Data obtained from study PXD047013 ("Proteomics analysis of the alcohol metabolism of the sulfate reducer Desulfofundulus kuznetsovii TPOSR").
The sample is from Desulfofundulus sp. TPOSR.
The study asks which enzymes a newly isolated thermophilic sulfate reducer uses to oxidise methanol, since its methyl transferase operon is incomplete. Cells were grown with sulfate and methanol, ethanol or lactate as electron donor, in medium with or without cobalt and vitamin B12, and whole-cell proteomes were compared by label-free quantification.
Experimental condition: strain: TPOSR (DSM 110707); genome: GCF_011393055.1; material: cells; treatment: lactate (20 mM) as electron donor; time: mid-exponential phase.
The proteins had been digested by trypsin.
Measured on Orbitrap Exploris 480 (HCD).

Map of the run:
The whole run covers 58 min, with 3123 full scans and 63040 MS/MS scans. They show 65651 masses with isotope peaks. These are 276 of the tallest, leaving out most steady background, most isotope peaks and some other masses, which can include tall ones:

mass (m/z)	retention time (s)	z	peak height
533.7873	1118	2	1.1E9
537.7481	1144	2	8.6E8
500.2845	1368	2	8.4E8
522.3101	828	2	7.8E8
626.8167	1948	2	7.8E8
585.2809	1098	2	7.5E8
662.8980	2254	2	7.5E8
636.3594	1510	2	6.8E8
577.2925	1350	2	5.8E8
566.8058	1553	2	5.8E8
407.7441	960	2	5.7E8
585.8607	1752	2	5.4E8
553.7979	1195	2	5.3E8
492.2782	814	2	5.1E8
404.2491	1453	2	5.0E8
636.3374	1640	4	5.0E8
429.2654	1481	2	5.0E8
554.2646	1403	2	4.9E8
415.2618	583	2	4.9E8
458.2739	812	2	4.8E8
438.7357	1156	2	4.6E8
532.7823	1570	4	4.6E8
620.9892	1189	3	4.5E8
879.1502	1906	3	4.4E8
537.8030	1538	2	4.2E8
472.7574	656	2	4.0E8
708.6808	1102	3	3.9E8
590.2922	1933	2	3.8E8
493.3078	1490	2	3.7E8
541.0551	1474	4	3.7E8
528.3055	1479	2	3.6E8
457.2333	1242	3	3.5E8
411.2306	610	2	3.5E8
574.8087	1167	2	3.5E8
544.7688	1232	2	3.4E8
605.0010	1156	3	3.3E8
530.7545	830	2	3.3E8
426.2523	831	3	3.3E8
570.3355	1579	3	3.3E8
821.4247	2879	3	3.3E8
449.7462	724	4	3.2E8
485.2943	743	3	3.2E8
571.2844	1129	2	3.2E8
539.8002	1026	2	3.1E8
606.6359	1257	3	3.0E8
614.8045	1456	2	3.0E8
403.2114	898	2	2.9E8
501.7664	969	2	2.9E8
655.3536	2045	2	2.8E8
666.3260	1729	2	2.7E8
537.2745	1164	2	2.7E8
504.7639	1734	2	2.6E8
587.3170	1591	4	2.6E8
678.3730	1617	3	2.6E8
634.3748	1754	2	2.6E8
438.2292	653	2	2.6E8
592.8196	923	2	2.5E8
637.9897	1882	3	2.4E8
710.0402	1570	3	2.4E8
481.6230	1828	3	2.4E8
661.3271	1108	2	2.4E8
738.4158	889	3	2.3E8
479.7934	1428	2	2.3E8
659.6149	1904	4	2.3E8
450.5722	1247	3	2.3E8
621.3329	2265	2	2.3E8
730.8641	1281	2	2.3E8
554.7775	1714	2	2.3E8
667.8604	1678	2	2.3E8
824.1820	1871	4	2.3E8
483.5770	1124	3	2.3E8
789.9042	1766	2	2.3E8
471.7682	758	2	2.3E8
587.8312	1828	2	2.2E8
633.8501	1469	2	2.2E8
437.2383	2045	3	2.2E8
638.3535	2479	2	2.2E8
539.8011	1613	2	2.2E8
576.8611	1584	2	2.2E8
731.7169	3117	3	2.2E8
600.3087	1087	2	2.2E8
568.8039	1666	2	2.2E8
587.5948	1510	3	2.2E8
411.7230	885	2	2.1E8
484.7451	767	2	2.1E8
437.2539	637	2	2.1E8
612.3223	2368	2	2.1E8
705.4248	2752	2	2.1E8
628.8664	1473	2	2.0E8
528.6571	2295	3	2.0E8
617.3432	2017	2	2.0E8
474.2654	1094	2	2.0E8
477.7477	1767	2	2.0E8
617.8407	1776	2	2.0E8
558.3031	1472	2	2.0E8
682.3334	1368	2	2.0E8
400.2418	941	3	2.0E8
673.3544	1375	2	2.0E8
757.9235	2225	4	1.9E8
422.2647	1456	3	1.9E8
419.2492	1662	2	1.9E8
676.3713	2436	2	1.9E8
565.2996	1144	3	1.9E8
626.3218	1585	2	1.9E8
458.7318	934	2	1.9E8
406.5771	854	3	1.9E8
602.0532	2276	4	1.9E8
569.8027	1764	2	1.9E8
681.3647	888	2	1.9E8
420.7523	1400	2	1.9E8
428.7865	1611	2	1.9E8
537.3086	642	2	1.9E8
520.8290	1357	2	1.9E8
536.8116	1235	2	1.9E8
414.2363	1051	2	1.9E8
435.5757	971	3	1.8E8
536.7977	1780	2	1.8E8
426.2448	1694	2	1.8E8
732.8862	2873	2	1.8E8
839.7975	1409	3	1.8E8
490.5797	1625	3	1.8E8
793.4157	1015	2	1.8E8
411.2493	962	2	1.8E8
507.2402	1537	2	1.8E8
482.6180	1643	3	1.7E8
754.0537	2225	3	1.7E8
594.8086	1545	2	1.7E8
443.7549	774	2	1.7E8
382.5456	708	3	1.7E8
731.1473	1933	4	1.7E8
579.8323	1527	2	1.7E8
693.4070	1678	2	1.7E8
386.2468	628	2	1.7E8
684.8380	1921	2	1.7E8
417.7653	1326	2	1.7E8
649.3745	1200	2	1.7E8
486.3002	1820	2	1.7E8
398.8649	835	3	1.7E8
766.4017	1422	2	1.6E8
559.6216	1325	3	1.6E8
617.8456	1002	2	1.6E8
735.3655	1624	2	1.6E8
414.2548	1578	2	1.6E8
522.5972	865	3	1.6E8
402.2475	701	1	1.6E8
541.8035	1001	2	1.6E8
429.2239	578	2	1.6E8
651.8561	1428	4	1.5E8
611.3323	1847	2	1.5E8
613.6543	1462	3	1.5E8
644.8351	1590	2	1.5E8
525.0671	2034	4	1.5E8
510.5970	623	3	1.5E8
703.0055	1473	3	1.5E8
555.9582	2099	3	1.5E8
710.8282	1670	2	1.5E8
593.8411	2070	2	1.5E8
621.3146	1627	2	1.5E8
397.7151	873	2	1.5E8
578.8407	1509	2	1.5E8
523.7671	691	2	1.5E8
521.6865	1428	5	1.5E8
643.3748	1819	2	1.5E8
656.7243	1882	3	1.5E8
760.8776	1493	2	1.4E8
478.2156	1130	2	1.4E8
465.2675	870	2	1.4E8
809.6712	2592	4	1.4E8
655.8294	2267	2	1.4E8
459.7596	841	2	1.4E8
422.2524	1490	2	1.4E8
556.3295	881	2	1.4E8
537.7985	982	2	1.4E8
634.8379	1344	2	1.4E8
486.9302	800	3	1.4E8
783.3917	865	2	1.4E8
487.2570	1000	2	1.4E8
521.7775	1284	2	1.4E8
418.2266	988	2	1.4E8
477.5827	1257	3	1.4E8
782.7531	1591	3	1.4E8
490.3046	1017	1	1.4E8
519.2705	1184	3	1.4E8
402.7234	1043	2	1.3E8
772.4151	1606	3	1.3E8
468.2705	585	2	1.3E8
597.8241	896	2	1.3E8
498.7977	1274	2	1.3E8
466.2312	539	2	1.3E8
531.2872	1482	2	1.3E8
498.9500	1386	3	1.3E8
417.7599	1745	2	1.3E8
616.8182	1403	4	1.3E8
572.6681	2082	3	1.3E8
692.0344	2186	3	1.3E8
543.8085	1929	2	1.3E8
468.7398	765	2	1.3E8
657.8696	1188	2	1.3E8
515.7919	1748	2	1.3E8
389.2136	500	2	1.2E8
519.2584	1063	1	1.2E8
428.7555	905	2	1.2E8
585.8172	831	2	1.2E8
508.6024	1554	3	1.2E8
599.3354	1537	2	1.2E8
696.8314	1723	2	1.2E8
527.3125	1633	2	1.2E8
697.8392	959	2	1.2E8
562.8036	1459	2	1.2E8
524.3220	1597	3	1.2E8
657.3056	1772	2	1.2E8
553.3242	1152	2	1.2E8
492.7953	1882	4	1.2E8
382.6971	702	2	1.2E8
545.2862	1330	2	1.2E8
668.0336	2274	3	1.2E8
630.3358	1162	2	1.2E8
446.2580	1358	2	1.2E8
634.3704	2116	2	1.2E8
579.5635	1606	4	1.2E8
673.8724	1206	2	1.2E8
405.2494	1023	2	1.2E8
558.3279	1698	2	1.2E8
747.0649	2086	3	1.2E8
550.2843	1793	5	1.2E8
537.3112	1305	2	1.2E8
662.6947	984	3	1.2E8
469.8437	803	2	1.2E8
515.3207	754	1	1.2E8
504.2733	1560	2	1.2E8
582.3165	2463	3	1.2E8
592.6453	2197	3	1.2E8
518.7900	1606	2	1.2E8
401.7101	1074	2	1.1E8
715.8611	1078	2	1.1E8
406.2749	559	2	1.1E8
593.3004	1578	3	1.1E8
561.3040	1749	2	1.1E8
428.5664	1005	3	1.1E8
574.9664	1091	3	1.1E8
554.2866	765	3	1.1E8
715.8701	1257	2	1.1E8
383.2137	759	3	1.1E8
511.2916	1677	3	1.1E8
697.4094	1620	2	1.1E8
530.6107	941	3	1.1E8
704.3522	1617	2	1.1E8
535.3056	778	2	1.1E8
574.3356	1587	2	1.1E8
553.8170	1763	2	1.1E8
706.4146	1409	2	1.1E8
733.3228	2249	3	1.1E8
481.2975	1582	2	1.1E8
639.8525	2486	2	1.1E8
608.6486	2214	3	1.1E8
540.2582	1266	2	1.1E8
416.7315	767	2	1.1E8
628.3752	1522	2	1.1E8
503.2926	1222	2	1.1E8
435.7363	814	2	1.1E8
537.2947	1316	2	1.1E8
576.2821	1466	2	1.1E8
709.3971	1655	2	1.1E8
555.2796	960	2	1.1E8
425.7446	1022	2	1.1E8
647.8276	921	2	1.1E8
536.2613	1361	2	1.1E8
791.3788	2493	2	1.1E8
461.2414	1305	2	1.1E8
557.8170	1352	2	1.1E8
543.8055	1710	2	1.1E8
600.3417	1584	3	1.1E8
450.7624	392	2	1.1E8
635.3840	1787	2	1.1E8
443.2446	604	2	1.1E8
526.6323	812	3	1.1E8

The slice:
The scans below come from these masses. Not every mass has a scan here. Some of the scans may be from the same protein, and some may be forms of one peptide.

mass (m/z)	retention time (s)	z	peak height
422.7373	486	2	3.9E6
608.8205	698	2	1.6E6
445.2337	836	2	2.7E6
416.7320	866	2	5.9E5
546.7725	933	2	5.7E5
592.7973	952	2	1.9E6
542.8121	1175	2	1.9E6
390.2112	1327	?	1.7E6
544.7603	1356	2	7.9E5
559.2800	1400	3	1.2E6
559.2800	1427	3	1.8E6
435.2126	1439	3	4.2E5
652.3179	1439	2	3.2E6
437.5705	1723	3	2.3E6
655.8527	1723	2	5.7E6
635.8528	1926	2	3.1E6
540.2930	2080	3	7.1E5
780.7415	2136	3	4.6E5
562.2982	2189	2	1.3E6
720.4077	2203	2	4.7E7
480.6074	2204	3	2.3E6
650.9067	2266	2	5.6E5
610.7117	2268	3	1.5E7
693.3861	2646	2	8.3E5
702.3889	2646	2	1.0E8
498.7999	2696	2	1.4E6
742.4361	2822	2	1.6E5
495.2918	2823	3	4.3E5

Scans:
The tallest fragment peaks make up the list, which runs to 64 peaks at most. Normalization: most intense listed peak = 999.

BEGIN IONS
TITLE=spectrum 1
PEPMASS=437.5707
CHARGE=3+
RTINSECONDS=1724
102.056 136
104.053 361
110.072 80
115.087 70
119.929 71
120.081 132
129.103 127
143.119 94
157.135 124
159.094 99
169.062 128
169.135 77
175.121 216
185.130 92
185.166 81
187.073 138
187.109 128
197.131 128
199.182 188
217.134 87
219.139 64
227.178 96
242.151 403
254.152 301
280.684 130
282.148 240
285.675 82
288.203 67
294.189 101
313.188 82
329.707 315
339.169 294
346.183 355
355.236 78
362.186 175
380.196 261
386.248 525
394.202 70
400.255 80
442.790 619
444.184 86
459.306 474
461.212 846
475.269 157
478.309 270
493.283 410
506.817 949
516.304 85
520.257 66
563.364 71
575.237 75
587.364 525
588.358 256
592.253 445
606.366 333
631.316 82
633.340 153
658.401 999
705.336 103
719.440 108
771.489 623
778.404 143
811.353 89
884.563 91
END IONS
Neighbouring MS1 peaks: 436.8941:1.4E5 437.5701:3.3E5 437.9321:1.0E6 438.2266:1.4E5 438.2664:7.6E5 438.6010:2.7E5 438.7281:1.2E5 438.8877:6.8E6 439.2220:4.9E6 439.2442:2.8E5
Ion assignments:
102.056 → a(1)
104.053 → imm. M
110.072 → imm. H
175.121 → y(1)
346.183 → y(3)
362.186 → b(3)-H2O
380.196 → b(3)
444.184 → y(4)-NH3
461.212 → y(4)
475.269 → b(4)-H2O
493.283 → b(4)
588.358 → b(5)-H2O
592.253 → y(5)
606.366 → b(5)
705.336 → y(6)
719.440 → b(6)
Best match: ELHIILMDNGR
How sure: confident, 99%
Other candidates: n/a
Protein: Iron-sulfur cluster-binding protein (SAMN02745219_00336, A0A1M6B7J8, Desulfofundulus thermosubterraneus)
Probably co-isolated: EGIGALLAQGVKR, charge 3, m/z 437.93; its peaks: b(2) 187.073, y(4) 459.306, y(5) 587.364, y(6) 658.401, y(7) 771.489

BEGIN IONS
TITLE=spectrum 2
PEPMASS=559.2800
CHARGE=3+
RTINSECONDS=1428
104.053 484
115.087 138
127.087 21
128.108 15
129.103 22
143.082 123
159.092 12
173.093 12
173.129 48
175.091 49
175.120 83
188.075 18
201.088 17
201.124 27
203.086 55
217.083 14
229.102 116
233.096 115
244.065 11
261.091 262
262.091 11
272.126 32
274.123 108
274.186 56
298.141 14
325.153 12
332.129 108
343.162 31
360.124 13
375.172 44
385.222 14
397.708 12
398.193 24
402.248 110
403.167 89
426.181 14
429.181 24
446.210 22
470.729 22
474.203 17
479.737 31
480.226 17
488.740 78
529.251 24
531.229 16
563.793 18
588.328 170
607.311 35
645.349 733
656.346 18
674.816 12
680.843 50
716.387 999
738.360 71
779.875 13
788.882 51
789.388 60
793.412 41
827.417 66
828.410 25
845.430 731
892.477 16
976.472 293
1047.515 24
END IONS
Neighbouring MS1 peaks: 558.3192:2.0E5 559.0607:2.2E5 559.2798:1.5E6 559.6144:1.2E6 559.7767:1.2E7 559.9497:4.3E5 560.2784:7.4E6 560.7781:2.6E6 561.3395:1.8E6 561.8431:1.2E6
Ion assignments:
129.103 → y(1)-H2O
173.129 → a(2)
201.124 → b(2)
298.141 → b(3)-H2O
563.793 → y(9)²⁺
607.311 → y(10)²⁺
656.346 → y(5)
680.843 → y(11)²⁺
738.360 → y(12)²⁺
779.875 → y(13)-H2O²⁺
788.882 → y(13)²⁺
789.388 → y(13)²⁺+i
793.412 → y(6)
892.477 → y(7)
Best match: VTDFSSFVHAH[+15.9949]REK
How sure: doubtful, 35%
Other candidates: n/a
Protein: Iron-sulfur cluster-binding protein (SAMN02745219_00336, A0A1M6B7J8, Desulfofundulus thermosubterraneus), if the peptide is right

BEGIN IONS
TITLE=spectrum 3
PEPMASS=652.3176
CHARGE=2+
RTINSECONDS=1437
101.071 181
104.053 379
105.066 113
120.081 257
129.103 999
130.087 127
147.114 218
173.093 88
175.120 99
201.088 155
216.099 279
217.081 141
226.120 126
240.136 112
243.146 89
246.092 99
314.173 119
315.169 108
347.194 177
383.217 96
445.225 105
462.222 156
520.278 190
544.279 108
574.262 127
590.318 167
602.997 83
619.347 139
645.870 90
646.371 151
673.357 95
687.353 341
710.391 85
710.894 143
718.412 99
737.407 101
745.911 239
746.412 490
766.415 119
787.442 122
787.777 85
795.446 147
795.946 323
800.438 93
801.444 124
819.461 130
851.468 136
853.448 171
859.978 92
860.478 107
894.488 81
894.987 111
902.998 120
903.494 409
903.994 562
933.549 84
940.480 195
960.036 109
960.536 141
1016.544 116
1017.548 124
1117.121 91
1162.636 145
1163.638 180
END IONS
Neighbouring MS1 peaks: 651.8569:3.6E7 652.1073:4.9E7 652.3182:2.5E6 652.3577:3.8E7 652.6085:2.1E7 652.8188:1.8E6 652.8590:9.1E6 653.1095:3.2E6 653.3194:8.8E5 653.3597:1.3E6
Ion assignments:
120.081 → imm. F
175.120 → y(1)
217.081 → b(2)
383.217 → y(3)
520.278 → y(4)
544.279 → y(9)²⁺
619.347 → y(5)
766.415 → y(6)
853.448 → y(7)
940.480 → y(8)
Best match: TDFSSFVHAHR
How sure: confident, 99%
Other candidates: n/a
Protein: Iron-sulfur cluster-binding protein (SAMN02745219_00336, A0A1M6B7J8, Desulfofundulus thermosubterraneus)

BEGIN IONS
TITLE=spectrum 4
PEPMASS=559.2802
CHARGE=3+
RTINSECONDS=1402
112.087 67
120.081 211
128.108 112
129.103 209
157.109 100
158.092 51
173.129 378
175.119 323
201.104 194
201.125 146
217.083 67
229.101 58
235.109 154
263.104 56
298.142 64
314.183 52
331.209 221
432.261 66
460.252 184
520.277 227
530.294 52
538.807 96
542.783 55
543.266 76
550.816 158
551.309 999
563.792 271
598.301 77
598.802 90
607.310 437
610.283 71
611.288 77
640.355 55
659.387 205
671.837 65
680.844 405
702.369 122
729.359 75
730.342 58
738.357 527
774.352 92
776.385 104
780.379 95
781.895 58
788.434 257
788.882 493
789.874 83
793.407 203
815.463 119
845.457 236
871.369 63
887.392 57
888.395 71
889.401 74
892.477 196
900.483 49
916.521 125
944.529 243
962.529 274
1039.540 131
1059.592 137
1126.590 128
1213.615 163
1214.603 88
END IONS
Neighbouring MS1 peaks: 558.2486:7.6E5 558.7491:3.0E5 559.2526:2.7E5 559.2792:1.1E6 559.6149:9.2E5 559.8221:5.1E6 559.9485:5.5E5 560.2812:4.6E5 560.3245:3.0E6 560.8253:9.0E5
Ion assignments:
112.087 → imm. R-NH3
120.081 → imm. F
129.103 → y(1)-H2O
173.129 → a(2)
201.125 → b(2)
217.083 → internal TD
235.109 → internal FS
263.104 → internal DF
298.142 → b(3)-H2O
432.261 → y(3)
520.277 → y(8)²⁺
551.309 → y(4)-H2O
563.792 → y(9)²⁺
598.301 → y(10)-H2O²⁺
598.802 → y(10)-NH3²⁺
607.310 → y(10)²⁺
640.355 → y(5)
671.837 → y(11)-H2O²⁺
680.844 → y(11)²⁺
729.359 → y(12)-H2O²⁺
738.357 → y(12)²⁺
776.385 → y(6)-NH3
788.882 → y(13)²⁺
793.407 → y(6)
892.477 → y(7)
1039.540 → y(8)
1126.590 → y(9)
1213.615 → y(10)
Best match: VTDFSSFVH[+15.9949]AHREK
How sure: fairly confident, 85%
Other candidates: n/a
Protein: Iron-sulfur cluster-binding protein (SAMN02745219_00336, A0A1M6B7J8, Desulfofundulus thermosubterraneus)

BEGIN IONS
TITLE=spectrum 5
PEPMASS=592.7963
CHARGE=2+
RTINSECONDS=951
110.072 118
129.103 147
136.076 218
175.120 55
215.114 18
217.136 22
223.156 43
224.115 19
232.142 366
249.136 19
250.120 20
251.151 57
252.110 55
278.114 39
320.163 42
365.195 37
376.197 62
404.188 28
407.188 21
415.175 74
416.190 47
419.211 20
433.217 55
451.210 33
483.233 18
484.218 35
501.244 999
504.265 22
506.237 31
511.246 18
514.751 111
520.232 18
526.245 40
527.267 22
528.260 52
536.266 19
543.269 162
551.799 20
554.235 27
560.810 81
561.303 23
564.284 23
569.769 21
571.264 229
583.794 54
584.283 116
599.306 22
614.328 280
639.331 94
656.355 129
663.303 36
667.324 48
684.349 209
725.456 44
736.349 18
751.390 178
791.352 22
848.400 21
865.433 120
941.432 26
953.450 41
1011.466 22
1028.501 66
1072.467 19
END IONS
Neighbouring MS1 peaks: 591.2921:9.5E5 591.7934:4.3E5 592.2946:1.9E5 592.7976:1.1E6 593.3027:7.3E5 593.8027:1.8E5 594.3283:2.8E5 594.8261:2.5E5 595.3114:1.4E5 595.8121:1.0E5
Ion assignments:
110.072 → imm. H
129.103 → a(2)
136.076 → imm. Y
175.120 → y(1)
215.114 → y(2)-NH3
223.156 → internal HI-CO
224.115 → internal NH-CO
232.142 → y(2)
250.120 → internal YN-CO
251.151 → internal HI
252.110 → internal NH
278.114 → internal YN
320.163 → b(3)
365.195 → internal NHI
376.197 → y(7)²⁺
404.188 → y(4)
415.175 → internal YNH
416.190 → b(4)-H2O
433.217 → y(8)²⁺
483.233 → y(5)-H2O
484.218 → y(5)-NH3
501.244 → y(5)
506.237 → y(9)-NH3²⁺
514.751 → y(9)²⁺
528.260 → internal YNHI
543.269 → a(5)
554.235 → b(5)-NH3
564.284 → y(10)²⁺
571.264 → b(5)
583.794 → parent-H2O²⁺
584.283 → parent-NH3²⁺
614.328 → y(6)
656.355 → a(6)
667.324 → b(6)-NH3
684.349 → b(6)
751.390 → y(7)
848.400 → y(8)-NH3
865.433 → y(8)
953.450 → b(9)
1011.466 → y(9)-NH3
1028.501 → y(9)
Best match: GVYNHIPGDGR
How sure: confident, 99%
Other candidates: n/a
Protein: Predicted ATPase of the ABC class (SAMN02745219_00454, A0A1M6BNC2, Desulfofundulus thermosubterraneus)

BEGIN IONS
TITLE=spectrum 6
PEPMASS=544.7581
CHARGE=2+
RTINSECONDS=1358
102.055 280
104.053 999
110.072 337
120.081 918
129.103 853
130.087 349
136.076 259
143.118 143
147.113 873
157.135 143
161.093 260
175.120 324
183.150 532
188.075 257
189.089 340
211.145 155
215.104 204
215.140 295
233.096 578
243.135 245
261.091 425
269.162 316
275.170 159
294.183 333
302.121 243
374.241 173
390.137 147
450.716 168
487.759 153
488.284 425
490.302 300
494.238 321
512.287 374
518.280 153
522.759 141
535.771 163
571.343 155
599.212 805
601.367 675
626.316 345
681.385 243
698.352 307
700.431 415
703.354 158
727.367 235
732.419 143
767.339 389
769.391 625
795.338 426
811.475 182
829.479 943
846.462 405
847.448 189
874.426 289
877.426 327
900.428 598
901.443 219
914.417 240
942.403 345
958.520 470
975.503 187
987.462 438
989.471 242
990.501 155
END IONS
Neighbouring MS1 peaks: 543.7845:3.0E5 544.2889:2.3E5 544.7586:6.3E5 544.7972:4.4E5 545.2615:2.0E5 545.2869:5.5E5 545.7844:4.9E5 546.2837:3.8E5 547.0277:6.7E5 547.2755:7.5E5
Ion assignments:
104.053 → imm. M
120.081 → imm. F
129.103 → y(1)-H2O
130.087 → y(1)-NH3
147.113 → y(1)
161.093 → a(2)
189.089 → b(2)
294.183 → y(2)
302.121 → b(3)-H2O
450.716 → y(8)²⁺
490.302 → y(4)
494.238 → y(9)²⁺
599.212 → b(6)
698.352 → y(6)
767.339 → a(8)
769.391 → y(7)
795.338 → b(8)
900.428 → y(8)
942.403 → b(9)
987.462 → y(9)
Best match: TSMAADPVFK, carrying a sodium ion in place of a proton (+21.982 Da) at an undetermined site
How sure: fairly confident, 90%
Other candidates: n/a
Protein: Iron-sulfur cluster-binding protein (SAMN02745219_00336, A0A1M6B7J8, Desulfofundulus thermosubterraneus)

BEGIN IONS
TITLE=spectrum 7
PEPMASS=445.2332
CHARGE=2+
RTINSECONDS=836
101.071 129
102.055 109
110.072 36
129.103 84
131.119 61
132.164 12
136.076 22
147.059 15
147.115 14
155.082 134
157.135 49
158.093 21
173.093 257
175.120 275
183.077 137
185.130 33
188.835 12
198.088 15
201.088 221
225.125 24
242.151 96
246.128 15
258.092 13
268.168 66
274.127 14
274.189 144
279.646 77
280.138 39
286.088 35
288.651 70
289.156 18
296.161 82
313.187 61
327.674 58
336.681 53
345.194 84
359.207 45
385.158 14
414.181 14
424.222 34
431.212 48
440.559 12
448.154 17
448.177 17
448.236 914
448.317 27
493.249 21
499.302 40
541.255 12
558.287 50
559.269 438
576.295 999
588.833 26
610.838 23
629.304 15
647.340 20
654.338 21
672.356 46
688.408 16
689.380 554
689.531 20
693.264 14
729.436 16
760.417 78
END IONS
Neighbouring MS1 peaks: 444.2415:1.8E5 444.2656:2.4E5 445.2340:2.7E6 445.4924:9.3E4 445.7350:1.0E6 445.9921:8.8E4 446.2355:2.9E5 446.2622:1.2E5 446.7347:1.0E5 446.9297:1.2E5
Ion assignments:
101.071 → imm. Q
102.055 → a(1)
157.135 → internal AL-CO
158.093 → y(1)-NH3
173.093 → a(2)
175.120 → y(1)
183.077 → b(2)-H2O
185.130 → internal AL
201.088 → b(2)
242.151 → internal LQ
274.189 → y(2)
280.138 → y(4)-NH3²⁺
288.651 → y(4)²⁺
296.161 → b(3)-H2O
313.187 → internal ALQ
336.681 → y(5)-NH3²⁺
345.194 → y(5)²⁺
424.222 → b(4)-H2O
431.212 → y(3)-NH3
448.236 → y(3)
558.287 → y(4)-H2O
559.269 → y(4)-NH3
576.295 → y(4)
672.356 → y(5)-NH3
689.380 → y(5)
760.417 → y(6)
Best match: EALQC[+71.0371]VR
How sure: confident, 98%
Other candidates: n/a
Protein: Iron-sulfur cluster-binding protein (SAMN02745219_00336, A0A1M6B7J8, Desulfofundulus thermosubterraneus)

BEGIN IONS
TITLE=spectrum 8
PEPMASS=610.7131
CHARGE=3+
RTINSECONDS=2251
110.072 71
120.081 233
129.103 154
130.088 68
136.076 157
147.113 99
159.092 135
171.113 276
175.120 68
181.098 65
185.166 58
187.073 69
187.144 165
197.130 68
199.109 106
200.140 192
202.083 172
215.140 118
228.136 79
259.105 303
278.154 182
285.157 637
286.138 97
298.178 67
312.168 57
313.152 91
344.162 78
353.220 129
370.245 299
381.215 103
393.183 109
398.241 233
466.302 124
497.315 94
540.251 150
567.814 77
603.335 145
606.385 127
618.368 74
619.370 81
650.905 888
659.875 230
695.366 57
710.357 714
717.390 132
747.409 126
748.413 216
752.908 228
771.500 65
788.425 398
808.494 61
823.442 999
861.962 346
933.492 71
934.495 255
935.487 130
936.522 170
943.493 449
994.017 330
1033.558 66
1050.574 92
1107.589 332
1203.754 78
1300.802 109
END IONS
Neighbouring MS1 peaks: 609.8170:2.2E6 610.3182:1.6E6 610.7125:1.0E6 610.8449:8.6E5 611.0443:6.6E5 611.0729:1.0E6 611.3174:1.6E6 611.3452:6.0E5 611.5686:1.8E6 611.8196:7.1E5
Ion assignments:
110.072 → imm. H
129.103 → y(1)-H2O
130.088 → y(1)-NH3
147.113 → y(1)
187.144 → a(2)
197.130 → b(2)-H2O
215.140 → b(2)
298.178 → b(3)-H2O
650.905 → y(12)²⁺
771.500 → y(7)
808.494 → y(15)²⁺
1203.754 → y(11)
1300.802 → y(12)
Best match: LTTTLPPVHVIIVGLEK
How sure: fairly confident, 90%
Other candidates: n/a
Protein: Iron-sulfur cluster-binding protein (SAMN02745219_00336, A0A1M6B7J8, Desulfofundulus thermosubterraneus)
Probably co-isolated: ADVWEMGGLIK, charge 2, m/z 609.82; its peaks: b(2) 187.073, b(3) 286.138, y(6) 618.368, y(7) 747.409, y(8) 933.492

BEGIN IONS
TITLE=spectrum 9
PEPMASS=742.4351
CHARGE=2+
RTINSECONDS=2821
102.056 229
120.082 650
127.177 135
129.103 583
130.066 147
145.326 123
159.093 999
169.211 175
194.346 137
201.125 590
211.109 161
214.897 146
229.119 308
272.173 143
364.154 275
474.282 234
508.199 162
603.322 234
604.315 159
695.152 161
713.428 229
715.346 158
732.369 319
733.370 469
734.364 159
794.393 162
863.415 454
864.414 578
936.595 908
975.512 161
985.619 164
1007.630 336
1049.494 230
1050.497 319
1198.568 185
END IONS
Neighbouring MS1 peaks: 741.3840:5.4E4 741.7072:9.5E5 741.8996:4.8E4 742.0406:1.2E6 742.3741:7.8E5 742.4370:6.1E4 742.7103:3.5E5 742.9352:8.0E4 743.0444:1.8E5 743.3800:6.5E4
Ion assignments:
102.056 → imm. E
120.082 → imm. F
272.173 → y(2)
364.154 → b(3)
936.595 → y(8)
1007.630 → y(9)
Best match: FTDIAPILEVLPR
How sure: fairly confident, 90%
Other candidates: n/a
Protein: Iron-sulfur cluster-binding protein (SAMN02745219_00336, A0A1M6B7J8, Desulfofundulus thermosubterraneus)

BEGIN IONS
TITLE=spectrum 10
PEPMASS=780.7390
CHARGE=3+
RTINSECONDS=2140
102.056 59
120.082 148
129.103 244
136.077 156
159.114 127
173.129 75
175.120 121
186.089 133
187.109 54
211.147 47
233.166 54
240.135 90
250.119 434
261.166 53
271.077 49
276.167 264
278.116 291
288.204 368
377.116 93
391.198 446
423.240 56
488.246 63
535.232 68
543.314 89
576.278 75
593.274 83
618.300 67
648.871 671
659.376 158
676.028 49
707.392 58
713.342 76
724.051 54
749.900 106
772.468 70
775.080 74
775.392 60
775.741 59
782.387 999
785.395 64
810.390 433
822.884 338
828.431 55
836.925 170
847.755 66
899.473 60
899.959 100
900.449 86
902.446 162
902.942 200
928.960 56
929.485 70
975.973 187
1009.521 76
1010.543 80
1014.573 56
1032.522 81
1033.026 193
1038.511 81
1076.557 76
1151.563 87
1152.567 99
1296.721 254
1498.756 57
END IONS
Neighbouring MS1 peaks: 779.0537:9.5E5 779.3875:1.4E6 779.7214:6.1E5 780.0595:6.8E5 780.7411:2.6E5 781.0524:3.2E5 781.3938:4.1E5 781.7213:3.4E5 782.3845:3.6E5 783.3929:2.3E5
Ion assignments:
102.056 → imm. E
120.082 → imm. F
159.114 → a(2)
175.120 → y(1)
187.109 → b(2)
276.167 → y(2)
391.198 → y(3)
535.232 → internal PHGQD
543.314 → b(5)
576.278 → y(5)
713.342 → y(6)
785.395 → y(14)²⁺
810.390 → y(7)
929.485 → b(9)
1033.026 → b(19)²⁺
1076.557 → b(10)
1151.563 → y(10)
1152.567 → y(10)+i
Best match: SVEKVDISAFINNLPHGQDTR
How sure: confident, 99%
Other candidates: n/a
Protein: Predicted ATPase of the ABC class (SAMN02745219_00454, A0A1M6BNC2, Desulfofundulus thermosubterraneus)

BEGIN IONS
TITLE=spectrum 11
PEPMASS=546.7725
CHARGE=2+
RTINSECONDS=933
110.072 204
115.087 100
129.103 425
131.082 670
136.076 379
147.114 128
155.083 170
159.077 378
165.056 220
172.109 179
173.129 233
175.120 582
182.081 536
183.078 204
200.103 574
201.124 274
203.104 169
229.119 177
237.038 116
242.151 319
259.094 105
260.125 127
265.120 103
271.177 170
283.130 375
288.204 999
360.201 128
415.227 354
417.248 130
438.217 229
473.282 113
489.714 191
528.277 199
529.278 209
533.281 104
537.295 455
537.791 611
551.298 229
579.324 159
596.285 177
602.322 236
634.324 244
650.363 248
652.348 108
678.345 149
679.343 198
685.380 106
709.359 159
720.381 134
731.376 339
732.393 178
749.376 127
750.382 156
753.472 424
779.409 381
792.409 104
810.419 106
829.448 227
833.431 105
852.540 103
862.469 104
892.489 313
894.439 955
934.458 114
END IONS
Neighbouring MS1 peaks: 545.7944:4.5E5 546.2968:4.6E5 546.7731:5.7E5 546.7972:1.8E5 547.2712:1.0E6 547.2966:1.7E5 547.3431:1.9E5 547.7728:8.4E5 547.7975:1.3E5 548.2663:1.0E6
Ion assignments:
110.072 → imm. H
131.082 → a(2)
136.076 → imm. Y
159.077 → b(2)
182.081 → y(1)
260.125 → b(3)
265.120 → y(2)-H2O
283.130 → y(2)
596.285 → b(6)
634.324 → y(5)
709.359 → b(7)
792.409 → b(8)-H2O
810.419 → b(8)
833.431 → y(7)
894.439 → b(9)-NH3
934.458 → y(8)
Best match: SATAQHITTY
How sure: confident, 99%
Other candidates: n/a
Protein: Iron-sulfur cluster-binding protein (SAMN02745219_00336, A0A1M6B7J8, Desulfofundulus thermosubterraneus)

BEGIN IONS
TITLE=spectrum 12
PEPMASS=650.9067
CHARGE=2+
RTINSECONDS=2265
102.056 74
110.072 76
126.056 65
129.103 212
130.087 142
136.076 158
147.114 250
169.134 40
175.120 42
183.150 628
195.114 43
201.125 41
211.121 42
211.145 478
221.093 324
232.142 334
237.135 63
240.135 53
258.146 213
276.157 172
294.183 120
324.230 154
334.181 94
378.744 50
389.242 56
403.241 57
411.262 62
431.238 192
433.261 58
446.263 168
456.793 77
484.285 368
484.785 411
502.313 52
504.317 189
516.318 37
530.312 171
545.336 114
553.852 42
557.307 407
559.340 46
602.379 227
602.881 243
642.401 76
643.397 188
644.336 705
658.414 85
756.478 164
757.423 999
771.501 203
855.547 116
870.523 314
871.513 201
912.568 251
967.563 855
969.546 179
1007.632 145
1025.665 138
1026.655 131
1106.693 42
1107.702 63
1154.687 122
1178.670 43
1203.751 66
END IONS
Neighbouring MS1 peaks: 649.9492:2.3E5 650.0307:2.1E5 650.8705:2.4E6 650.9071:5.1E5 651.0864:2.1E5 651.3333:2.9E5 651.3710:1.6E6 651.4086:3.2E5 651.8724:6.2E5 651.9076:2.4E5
Relative to scan 8, the neutral mass is about 529.32 Da lighter. The peaks in common include scan 8's y(1), y(7) and y(11).
Ion assignments:
102.056 → imm. E
110.072 → imm. H
129.103 → y(1)-H2O
130.087 → y(1)-NH3
147.114 → y(1)
195.114 → b(2)
258.146 → y(2)-H2O
276.157 → y(2)
294.183 → b(3)
378.744 → b(7)²⁺
389.242 → y(3)
431.238 → b(4)
433.261 → internal PVHV
446.263 → y(4)
456.793 → b(9)²⁺
502.313 → a(5)
504.317 → y(9)²⁺
530.312 → b(5)
545.336 → y(5)
553.852 → y(10)²⁺
602.379 → y(11)²⁺
602.881 → y(11)²⁺+i
642.401 → parent-NH3²⁺
643.397 → b(6)
658.414 → y(6)
756.478 → b(7)
771.501 → y(7)
855.547 → b(8)
912.568 → b(9)
1007.632 → y(9)
1025.665 → b(10)
1106.693 → y(10)
1154.687 → b(11)
1203.751 → y(11)
Best match: PPVHVIIVGLEK
How sure: confident, 99%
Other candidates: n/a
Protein: Iron-sulfur cluster-binding protein (SAMN02745219_00336, A0A1M6B7J8, Desulfofundulus thermosubterraneus)

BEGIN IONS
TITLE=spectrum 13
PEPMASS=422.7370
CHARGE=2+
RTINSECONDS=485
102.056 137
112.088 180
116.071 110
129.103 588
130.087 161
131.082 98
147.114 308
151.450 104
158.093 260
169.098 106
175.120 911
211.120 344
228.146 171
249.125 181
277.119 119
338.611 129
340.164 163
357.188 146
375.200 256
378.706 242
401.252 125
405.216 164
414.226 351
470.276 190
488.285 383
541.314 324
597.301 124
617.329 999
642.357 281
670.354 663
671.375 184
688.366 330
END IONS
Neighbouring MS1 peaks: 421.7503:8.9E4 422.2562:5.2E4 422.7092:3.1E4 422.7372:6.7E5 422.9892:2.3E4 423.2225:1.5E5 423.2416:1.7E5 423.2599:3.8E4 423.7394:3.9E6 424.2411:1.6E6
Ion assignments:
102.056 → imm. E
112.088 → imm. R-NH3
158.093 → y(1)-NH3
175.120 → y(1)
211.120 → b(2)-NH3
228.146 → b(2)
340.164 → b(3)-NH3
357.188 → b(3)
375.200 → y(3)
378.706 → y(6)-NH3²⁺
414.226 → parent-NH3²⁺
470.276 → b(4)
488.285 → y(4)
541.314 → b(5)
617.329 → y(5)
642.357 → a(6)
670.354 → b(6)
Best match: ARELAER
How sure: leaning, 80%
Other candidates: n/a
Protein: Iron-sulfur cluster-binding protein (SAMN02745219_00336, A0A1M6B7J8, Desulfofundulus thermosubterraneus), if the peptide is right

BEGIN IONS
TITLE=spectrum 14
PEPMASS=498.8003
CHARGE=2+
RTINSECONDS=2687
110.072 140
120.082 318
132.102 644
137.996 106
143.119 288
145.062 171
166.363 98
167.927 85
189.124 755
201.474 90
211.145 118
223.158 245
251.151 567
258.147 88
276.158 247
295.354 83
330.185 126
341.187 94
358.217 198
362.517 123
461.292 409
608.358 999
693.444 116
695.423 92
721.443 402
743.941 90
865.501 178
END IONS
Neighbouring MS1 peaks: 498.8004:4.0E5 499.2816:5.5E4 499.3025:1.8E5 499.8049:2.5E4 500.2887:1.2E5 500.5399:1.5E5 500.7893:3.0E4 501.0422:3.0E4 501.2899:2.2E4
Ion assignments:
110.072 → imm. H
120.082 → imm. F
132.102 → y(1)
145.062 → internal SG
189.124 → y(2)
211.145 → internal LP
223.158 → a(2)
251.151 → b(2)
258.147 → y(3)-H2O
276.158 → y(3)
358.217 → internal PLF
461.292 → b(4)
608.358 → b(5)
693.444 → a(6)
721.443 → b(6)
865.501 → b(8)
Best match: HLPLFLSGL
How sure: confident, 99%
Other candidates: n/a
Protein: Iron-sulfur cluster-binding protein (SAMN02745219_00336, A0A1M6B7J8, Desulfofundulus thermosubterraneus)

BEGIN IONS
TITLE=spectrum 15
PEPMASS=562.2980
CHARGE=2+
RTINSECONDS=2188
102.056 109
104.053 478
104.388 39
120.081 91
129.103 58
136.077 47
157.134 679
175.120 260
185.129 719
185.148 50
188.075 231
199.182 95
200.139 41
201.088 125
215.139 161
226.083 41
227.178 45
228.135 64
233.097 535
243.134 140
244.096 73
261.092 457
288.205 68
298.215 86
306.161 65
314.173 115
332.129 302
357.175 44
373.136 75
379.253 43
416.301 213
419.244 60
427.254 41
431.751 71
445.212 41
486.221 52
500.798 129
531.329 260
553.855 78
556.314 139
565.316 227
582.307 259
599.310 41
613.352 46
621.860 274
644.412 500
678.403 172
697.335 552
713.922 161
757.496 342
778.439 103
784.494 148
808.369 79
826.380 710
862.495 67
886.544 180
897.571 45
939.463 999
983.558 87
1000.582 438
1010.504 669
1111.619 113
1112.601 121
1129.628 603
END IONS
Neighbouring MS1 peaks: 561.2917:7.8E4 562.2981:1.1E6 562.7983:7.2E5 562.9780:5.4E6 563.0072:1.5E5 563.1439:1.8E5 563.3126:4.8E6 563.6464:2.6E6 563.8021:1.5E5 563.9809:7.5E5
Ion assignments:
102.056 → imm. E
104.053 → imm. M
136.077 → imm. Y
157.134 → a(2)
175.120 → y(1)
185.129 → b(2)
215.139 → internal LE-CO
243.134 → internal LE
298.215 → b(3)
306.161 → y(2)
314.173 → internal ALE
419.244 → y(3)
427.254 → b(4)
582.307 → y(4)
697.335 → y(5)
808.369 → y(6)-H2O
826.380 → y(6)
939.463 → y(7)
1010.504 → y(8)
Best match: IALEDYLMR
How sure: confident, 99%
Other candidates: n/a
Protein: Predicted ATPase of the ABC class (SAMN02745219_00454, A0A1M6BNC2, Desulfofundulus thermosubterraneus)

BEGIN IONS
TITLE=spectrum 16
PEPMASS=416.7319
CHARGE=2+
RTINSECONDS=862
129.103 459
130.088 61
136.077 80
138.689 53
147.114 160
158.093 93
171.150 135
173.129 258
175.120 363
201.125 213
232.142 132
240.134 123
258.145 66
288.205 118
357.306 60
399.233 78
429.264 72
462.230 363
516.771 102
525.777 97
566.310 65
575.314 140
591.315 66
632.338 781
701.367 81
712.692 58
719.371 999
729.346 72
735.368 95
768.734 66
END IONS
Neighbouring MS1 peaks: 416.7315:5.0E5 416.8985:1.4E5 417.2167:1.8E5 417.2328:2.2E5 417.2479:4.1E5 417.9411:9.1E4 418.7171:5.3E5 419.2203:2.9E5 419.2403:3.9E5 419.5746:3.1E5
Ion assignments:
158.093 → y(1)-NH3
173.129 → a(2)
175.120 → y(1)
201.125 → b(2)
232.142 → y(2)
240.134 → b(3)-H2O
258.145 → b(3)
462.230 → y(4)
575.314 → y(5)
632.338 → y(6)
701.367 → y(7)-H2O
719.371 → y(7)
Best match: LSGLTEGR
How sure: confident, 99%
Other candidates: n/a
Protein: Iron-sulfur cluster-binding protein (SAMN02745219_00336, A0A1M6B7J8, Desulfofundulus thermosubterraneus)

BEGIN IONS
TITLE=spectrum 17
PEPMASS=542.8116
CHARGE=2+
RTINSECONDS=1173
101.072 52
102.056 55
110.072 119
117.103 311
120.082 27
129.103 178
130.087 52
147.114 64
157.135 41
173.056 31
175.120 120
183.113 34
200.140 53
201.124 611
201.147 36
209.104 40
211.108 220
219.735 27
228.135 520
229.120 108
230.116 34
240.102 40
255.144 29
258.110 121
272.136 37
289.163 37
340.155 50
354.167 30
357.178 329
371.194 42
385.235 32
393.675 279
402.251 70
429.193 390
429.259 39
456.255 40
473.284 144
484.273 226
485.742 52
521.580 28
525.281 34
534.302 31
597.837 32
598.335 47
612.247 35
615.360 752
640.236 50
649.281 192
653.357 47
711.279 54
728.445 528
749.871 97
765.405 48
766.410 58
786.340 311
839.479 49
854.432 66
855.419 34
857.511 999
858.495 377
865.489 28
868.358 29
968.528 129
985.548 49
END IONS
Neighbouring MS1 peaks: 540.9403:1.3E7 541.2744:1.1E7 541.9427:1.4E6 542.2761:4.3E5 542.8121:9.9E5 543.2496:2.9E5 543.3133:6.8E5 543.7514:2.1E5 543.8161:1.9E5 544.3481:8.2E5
Ion assignments:
101.072 → imm. Q
102.056 → imm. E
175.120 → y(1)
200.140 → a(2)
211.108 → b(2)-NH3
228.135 → b(2)
272.136 → y(2)-NH3
289.163 → y(2)
340.155 → b(3)-NH3
357.178 → b(3)
371.194 → internal QEI
402.251 → y(3)
456.255 → y(4)-NH3
473.284 → y(4)
484.273 → y(9)-H2O²⁺
534.302 → parent-NH3²⁺
598.335 → y(6)-NH3
615.360 → y(6)
728.445 → y(7)
839.479 → y(8)-H2O
968.528 → y(9)-NH3
985.548 → y(9)
Best match: VQEIAAAINR
How sure: confident, 99%
Other candidates: n/a
Protein: Predicted ATPase of the ABC class (SAMN02745219_00454, A0A1M6BNC2, Desulfofundulus thermosubterraneus)

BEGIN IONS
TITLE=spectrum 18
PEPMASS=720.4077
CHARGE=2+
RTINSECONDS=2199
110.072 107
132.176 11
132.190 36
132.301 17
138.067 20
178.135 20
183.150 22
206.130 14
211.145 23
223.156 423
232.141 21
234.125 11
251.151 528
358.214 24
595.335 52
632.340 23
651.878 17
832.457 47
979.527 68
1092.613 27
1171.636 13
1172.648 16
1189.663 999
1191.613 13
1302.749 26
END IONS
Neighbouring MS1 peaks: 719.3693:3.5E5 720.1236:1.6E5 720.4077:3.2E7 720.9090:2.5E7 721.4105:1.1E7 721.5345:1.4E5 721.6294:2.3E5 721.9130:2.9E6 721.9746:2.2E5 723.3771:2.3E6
Ion assignments:
110.072 → imm. H
183.150 → internal LP-CO
211.145 → internal LP
223.156 → a(2)
232.141 → y(2)
251.151 → b(2)
358.214 → internal PLF
595.335 → y(11)²⁺
632.340 → y(6)
651.878 → y(12)²⁺
832.457 → y(8)
979.527 → y(9)
1092.613 → y(10)
1172.648 → y(11)-NH3
1189.663 → y(11)
1302.749 → y(12)
Best match: HLPLFLSGLTEGR
How sure: confident, 99%
Other candidates: n/a
Protein: Iron-sulfur cluster-binding protein (SAMN02745219_00336, A0A1M6B7J8, Desulfofundulus thermosubterraneus)

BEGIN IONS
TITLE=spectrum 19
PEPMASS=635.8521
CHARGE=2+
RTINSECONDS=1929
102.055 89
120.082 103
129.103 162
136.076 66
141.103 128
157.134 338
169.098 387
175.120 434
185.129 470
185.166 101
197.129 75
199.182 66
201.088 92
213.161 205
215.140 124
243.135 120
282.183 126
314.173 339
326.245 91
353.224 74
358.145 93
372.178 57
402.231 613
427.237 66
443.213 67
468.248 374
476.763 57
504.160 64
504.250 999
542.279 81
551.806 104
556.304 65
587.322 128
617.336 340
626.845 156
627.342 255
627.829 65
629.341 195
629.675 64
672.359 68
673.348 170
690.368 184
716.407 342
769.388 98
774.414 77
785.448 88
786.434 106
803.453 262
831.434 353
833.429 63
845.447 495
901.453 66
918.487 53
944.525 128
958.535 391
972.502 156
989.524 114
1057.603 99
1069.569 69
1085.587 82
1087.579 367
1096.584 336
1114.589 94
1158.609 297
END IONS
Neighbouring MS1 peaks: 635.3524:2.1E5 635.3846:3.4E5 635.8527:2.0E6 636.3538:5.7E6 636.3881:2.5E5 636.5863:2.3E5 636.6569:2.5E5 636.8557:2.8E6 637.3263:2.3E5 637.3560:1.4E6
Ion assignments:
120.082 → imm. F
141.103 → a(2)
169.098 → b(2)
175.120 → y(1)
282.183 → b(3)
353.224 → b(4)
402.231 → y(6)²⁺
468.248 → b(5)
551.806 → y(9)²⁺
587.322 → y(10)²⁺
626.845 → parent-H2O²⁺
627.342 → parent-NH3²⁺
672.359 → y(5)-H2O
673.348 → y(5)-NH3
690.368 → y(5)
785.448 → y(6)-H2O
786.434 → y(6)-NH3
803.453 → y(6)
901.453 → y(7)-NH3
918.487 → y(7)
972.502 → y(8)-NH3
989.524 → y(8)
1085.587 → y(9)-NH3
1096.584 → b(10)
Best match: PAIADIPFRDR
How sure: confident, 99%
Other candidates: n/a
Protein: Iron-sulfur cluster-binding protein (SAMN02745219_00336, A0A1M6B7J8, Desulfofundulus thermosubterraneus)

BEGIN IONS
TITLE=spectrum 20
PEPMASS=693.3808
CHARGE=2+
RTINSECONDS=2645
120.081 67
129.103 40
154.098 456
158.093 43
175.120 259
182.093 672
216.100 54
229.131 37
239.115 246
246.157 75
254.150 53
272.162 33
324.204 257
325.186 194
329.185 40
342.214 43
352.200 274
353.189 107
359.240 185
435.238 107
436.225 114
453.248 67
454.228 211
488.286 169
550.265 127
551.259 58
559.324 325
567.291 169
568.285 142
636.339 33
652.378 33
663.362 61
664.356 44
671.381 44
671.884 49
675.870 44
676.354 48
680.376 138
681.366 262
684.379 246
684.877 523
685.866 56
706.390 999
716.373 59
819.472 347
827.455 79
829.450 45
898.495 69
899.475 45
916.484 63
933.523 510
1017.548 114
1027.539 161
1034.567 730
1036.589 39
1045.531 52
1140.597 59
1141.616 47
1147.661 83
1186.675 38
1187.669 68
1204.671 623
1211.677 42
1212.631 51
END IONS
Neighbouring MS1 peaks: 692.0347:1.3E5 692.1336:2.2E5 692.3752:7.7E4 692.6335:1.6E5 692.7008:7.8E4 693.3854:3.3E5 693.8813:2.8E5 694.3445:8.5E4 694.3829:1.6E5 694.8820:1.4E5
Ion assignments: none
Best match: unknown

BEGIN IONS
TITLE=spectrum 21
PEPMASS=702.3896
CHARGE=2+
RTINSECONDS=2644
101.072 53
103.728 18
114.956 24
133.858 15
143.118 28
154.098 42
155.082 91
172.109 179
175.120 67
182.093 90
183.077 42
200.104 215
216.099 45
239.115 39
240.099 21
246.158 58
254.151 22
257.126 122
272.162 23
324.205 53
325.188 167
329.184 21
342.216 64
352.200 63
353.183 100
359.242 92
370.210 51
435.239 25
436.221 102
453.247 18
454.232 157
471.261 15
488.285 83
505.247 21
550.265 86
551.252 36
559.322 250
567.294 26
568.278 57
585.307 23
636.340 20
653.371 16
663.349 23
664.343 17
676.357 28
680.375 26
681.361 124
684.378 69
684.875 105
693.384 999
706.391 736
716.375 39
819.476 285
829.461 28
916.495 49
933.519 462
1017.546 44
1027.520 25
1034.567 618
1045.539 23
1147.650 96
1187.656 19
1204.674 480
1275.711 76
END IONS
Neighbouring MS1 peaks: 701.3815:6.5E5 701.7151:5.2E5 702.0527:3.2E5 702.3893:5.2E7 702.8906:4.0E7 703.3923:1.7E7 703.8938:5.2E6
Ion assignments:
101.072 → a(1)
172.109 → a(2)
175.120 → y(1)
182.093 → b(2)-H2O
183.077 → b(2)-NH3
200.104 → b(2)
216.099 → internal TN
239.115 → b(3)-H2O
240.099 → b(3)-NH3
246.158 → y(2)
254.151 → internal GLT-H2O
257.126 → b(3)
272.162 → internal GLT
329.184 → internal LTN
342.216 → y(3)-NH3
352.200 → b(4)-H2O
353.183 → b(4)-NH3
359.242 → y(3)
370.210 → b(4)
453.247 → b(5)-H2O
454.232 → b(5)-NH3
471.261 → b(5)
488.285 → y(4)
559.322 → y(5)
567.294 → b(6)-H2O
568.278 → b(6)-NH3
585.307 → b(6)
680.375 → b(7)-H2O
681.361 → b(7)-NH3
693.384 → parent-H2O²⁺
706.391 → y(6)
819.476 → y(7)
916.495 → b(9)
933.519 → y(8)
1017.546 → y(9)-NH3
1027.520 → b(10)-H2O
1034.567 → y(9)
1045.539 → b(10)
1147.650 → y(10)
1187.656 → y(11)-NH3
1204.674 → y(11)
1275.711 → y(12)
Best match: QAGLTNIFAELAR
How sure: confident, 99%
Other candidates: n/a
Protein: Iron-sulfur cluster-binding protein (SAMN02745219_00336, A0A1M6B7J8, Desulfofundulus thermosubterraneus)

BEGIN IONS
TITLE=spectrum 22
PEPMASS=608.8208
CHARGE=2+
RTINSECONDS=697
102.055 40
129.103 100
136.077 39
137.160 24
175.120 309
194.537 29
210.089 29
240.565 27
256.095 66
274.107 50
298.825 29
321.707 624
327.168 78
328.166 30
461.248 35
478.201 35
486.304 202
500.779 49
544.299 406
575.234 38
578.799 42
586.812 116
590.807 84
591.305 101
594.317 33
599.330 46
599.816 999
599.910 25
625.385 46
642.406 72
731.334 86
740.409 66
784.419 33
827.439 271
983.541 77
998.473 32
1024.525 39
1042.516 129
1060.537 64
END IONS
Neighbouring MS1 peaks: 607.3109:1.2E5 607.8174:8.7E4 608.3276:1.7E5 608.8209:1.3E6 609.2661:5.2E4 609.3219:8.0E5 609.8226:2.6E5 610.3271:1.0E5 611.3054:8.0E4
Ion assignments:
102.055 → a(1)
175.120 → y(1)
256.095 → b(3)-H2O
274.107 → b(3)
321.707 → y(5)²⁺
486.304 → y(4)
500.779 → y(9)²⁺
544.299 → y(10)²⁺
575.234 → b(6)
599.816 → parent-H2O²⁺
625.385 → y(5)-NH3
642.406 → y(5)
731.334 → b(7)
740.409 → y(6)-NH3
827.439 → y(7)-NH3
983.541 → y(9)-NH3
1042.516 → b(10)
Best match: ESGVSDRPLTR
How sure: confident, 99%
Other candidates: n/a
Protein: Predicted ATPase of the ABC class (SAMN02745219_00454, A0A1M6BNC2, Desulfofundulus thermosubterraneus)

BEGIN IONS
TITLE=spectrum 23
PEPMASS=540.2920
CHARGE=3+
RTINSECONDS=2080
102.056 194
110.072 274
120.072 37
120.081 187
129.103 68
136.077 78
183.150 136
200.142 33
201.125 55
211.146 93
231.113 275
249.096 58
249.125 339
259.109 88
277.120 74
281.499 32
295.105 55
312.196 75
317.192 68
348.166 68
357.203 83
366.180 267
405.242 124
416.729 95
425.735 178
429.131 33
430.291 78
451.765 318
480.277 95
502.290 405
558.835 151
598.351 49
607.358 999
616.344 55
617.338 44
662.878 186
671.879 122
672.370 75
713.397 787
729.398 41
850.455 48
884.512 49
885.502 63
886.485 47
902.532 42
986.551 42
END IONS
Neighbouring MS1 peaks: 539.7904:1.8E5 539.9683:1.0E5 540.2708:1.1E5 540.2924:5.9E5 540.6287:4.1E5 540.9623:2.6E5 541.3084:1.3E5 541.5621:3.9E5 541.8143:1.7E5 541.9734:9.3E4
Ion assignments:
102.056 → a(1)
120.081 → imm. F
183.150 → internal PI-CO
211.146 → internal PI
249.125 → a(2)
259.109 → b(2)-H2O
277.120 → b(2)
312.196 → internal PIT
405.242 → y(10)³⁺
430.291 → y(3)
451.765 → y(7)²⁺
502.290 → y(8)²⁺
558.835 → y(9)²⁺
598.351 → y(10)-H2O²⁺
607.358 → y(10)²⁺
662.878 → y(11)-H2O²⁺
671.879 → y(11)²⁺
884.512 → y(7)-H2O
885.502 → y(7)-NH3
902.532 → y(7)
986.551 → y(8)-NH3
Best match: EFEPITPFIDRVR
How sure: confident, 99%
Other candidates: n/a
Protein: Predicted ATPase of the ABC class (SAMN02745219_00454, A0A1M6BNC2, Desulfofundulus thermosubterraneus)

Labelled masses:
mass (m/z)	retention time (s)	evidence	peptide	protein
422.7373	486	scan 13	ARELAER (uncertain)	Iron-sulfur cluster-binding protein (A0A1M6B7J8), if the peptide is right
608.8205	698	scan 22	ESGVSDRPLTR	Predicted ATPase of the ABC class (A0A1M6BNC2)
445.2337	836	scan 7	EALQC[+71.0371]VR	Iron-sulfur cluster-binding protein (A0A1M6B7J8)
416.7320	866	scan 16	LSGLTEGR	Iron-sulfur cluster-binding protein (A0A1M6B7J8)
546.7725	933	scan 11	SATAQHITTY	Iron-sulfur cluster-binding protein (A0A1M6B7J8)
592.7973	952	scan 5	GVYNHIPGDGR	Predicted ATPase of the ABC class (A0A1M6BNC2)
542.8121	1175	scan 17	VQEIAAAINR	Predicted ATPase of the ABC class (A0A1M6BNC2)
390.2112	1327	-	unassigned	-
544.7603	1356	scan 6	TSMAADPVFK with a sodium ion in place of a proton (+21.982 Da) (unlocalised)	Iron-sulfur cluster-binding protein (A0A1M6B7J8)
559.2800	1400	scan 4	VTDFSSFVH[+15.9949]AHREK	Iron-sulfur cluster-binding protein (A0A1M6B7J8)
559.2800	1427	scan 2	VTDFSSFVHAH[+15.9949]REK (only a guess)	Iron-sulfur cluster-binding protein (A0A1M6B7J8), if the peptide is right
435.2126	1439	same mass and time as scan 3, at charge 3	TDFSSFVHAHR	Iron-sulfur cluster-binding protein (A0A1M6B7J8)
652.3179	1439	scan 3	TDFSSFVHAHR	Iron-sulfur cluster-binding protein (A0A1M6B7J8)
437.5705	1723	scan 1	ELHIILMDNGR	Iron-sulfur cluster-binding protein (A0A1M6B7J8)
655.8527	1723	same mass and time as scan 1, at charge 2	ELHIILMDNGR	Iron-sulfur cluster-binding protein (A0A1M6B7J8)
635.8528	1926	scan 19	PAIADIPFRDR	Iron-sulfur cluster-binding protein (A0A1M6B7J8)
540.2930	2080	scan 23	EFEPITPFIDRVR	Predicted ATPase of the ABC class (A0A1M6BNC2)
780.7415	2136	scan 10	SVEKVDISAFINNLPHGQDTR	Predicted ATPase of the ABC class (A0A1M6BNC2)
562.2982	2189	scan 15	IALEDYLMR	Predicted ATPase of the ABC class (A0A1M6BNC2)
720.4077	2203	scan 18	HLPLFLSGLTEGR	Iron-sulfur cluster-binding protein (A0A1M6B7J8)
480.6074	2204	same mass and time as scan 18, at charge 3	HLPLFLSGLTEGR	Iron-sulfur cluster-binding protein (A0A1M6B7J8)
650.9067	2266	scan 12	PPVHVIIVGLEK	Iron-sulfur cluster-binding protein (A0A1M6B7J8)
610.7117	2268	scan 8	LTTTLPPVHVIIVGLEK	Iron-sulfur cluster-binding protein (A0A1M6B7J8)
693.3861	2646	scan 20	unassigned	-
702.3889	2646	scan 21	QAGLTNIFAELAR	Iron-sulfur cluster-binding protein (A0A1M6B7J8)
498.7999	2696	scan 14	HLPLFLSGL	Iron-sulfur cluster-binding protein (A0A1M6B7J8)
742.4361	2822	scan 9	FTDIAPILEVLPR	Iron-sulfur cluster-binding protein (A0A1M6B7J8)
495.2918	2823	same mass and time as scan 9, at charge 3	FTDIAPILEVLPR	Iron-sulfur cluster-binding protein (A0A1M6B7J8)

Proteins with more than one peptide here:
- Scans 1, 3, 4, 6, 7, 8, 9, 11, 12, 14, 16, 18, 19 and 21: 14 peptides of Iron-sulfur cluster-binding protein (SAMN02745219_00336, A0A1M6B7J8, Desulfofundulus thermosubterraneus). These scans cover residues 222-238, 243-265, 287-314, 434-446, 449-459, 518-530 and 580-593 of its 718 residues. Scans 2 and 13 may belong here too.
- Scans 5, 10, 15, 17, 22 and 23: 6 peptides of Predicted ATPase of the ABC class (SAMN02745219_00454, A0A1M6BNC2, Desulfofundulus thermosubterraneus). These scans cover residues 75-83, 208-218, 272-282, 301-321, 374-386 and 553-562 of its 572 residues.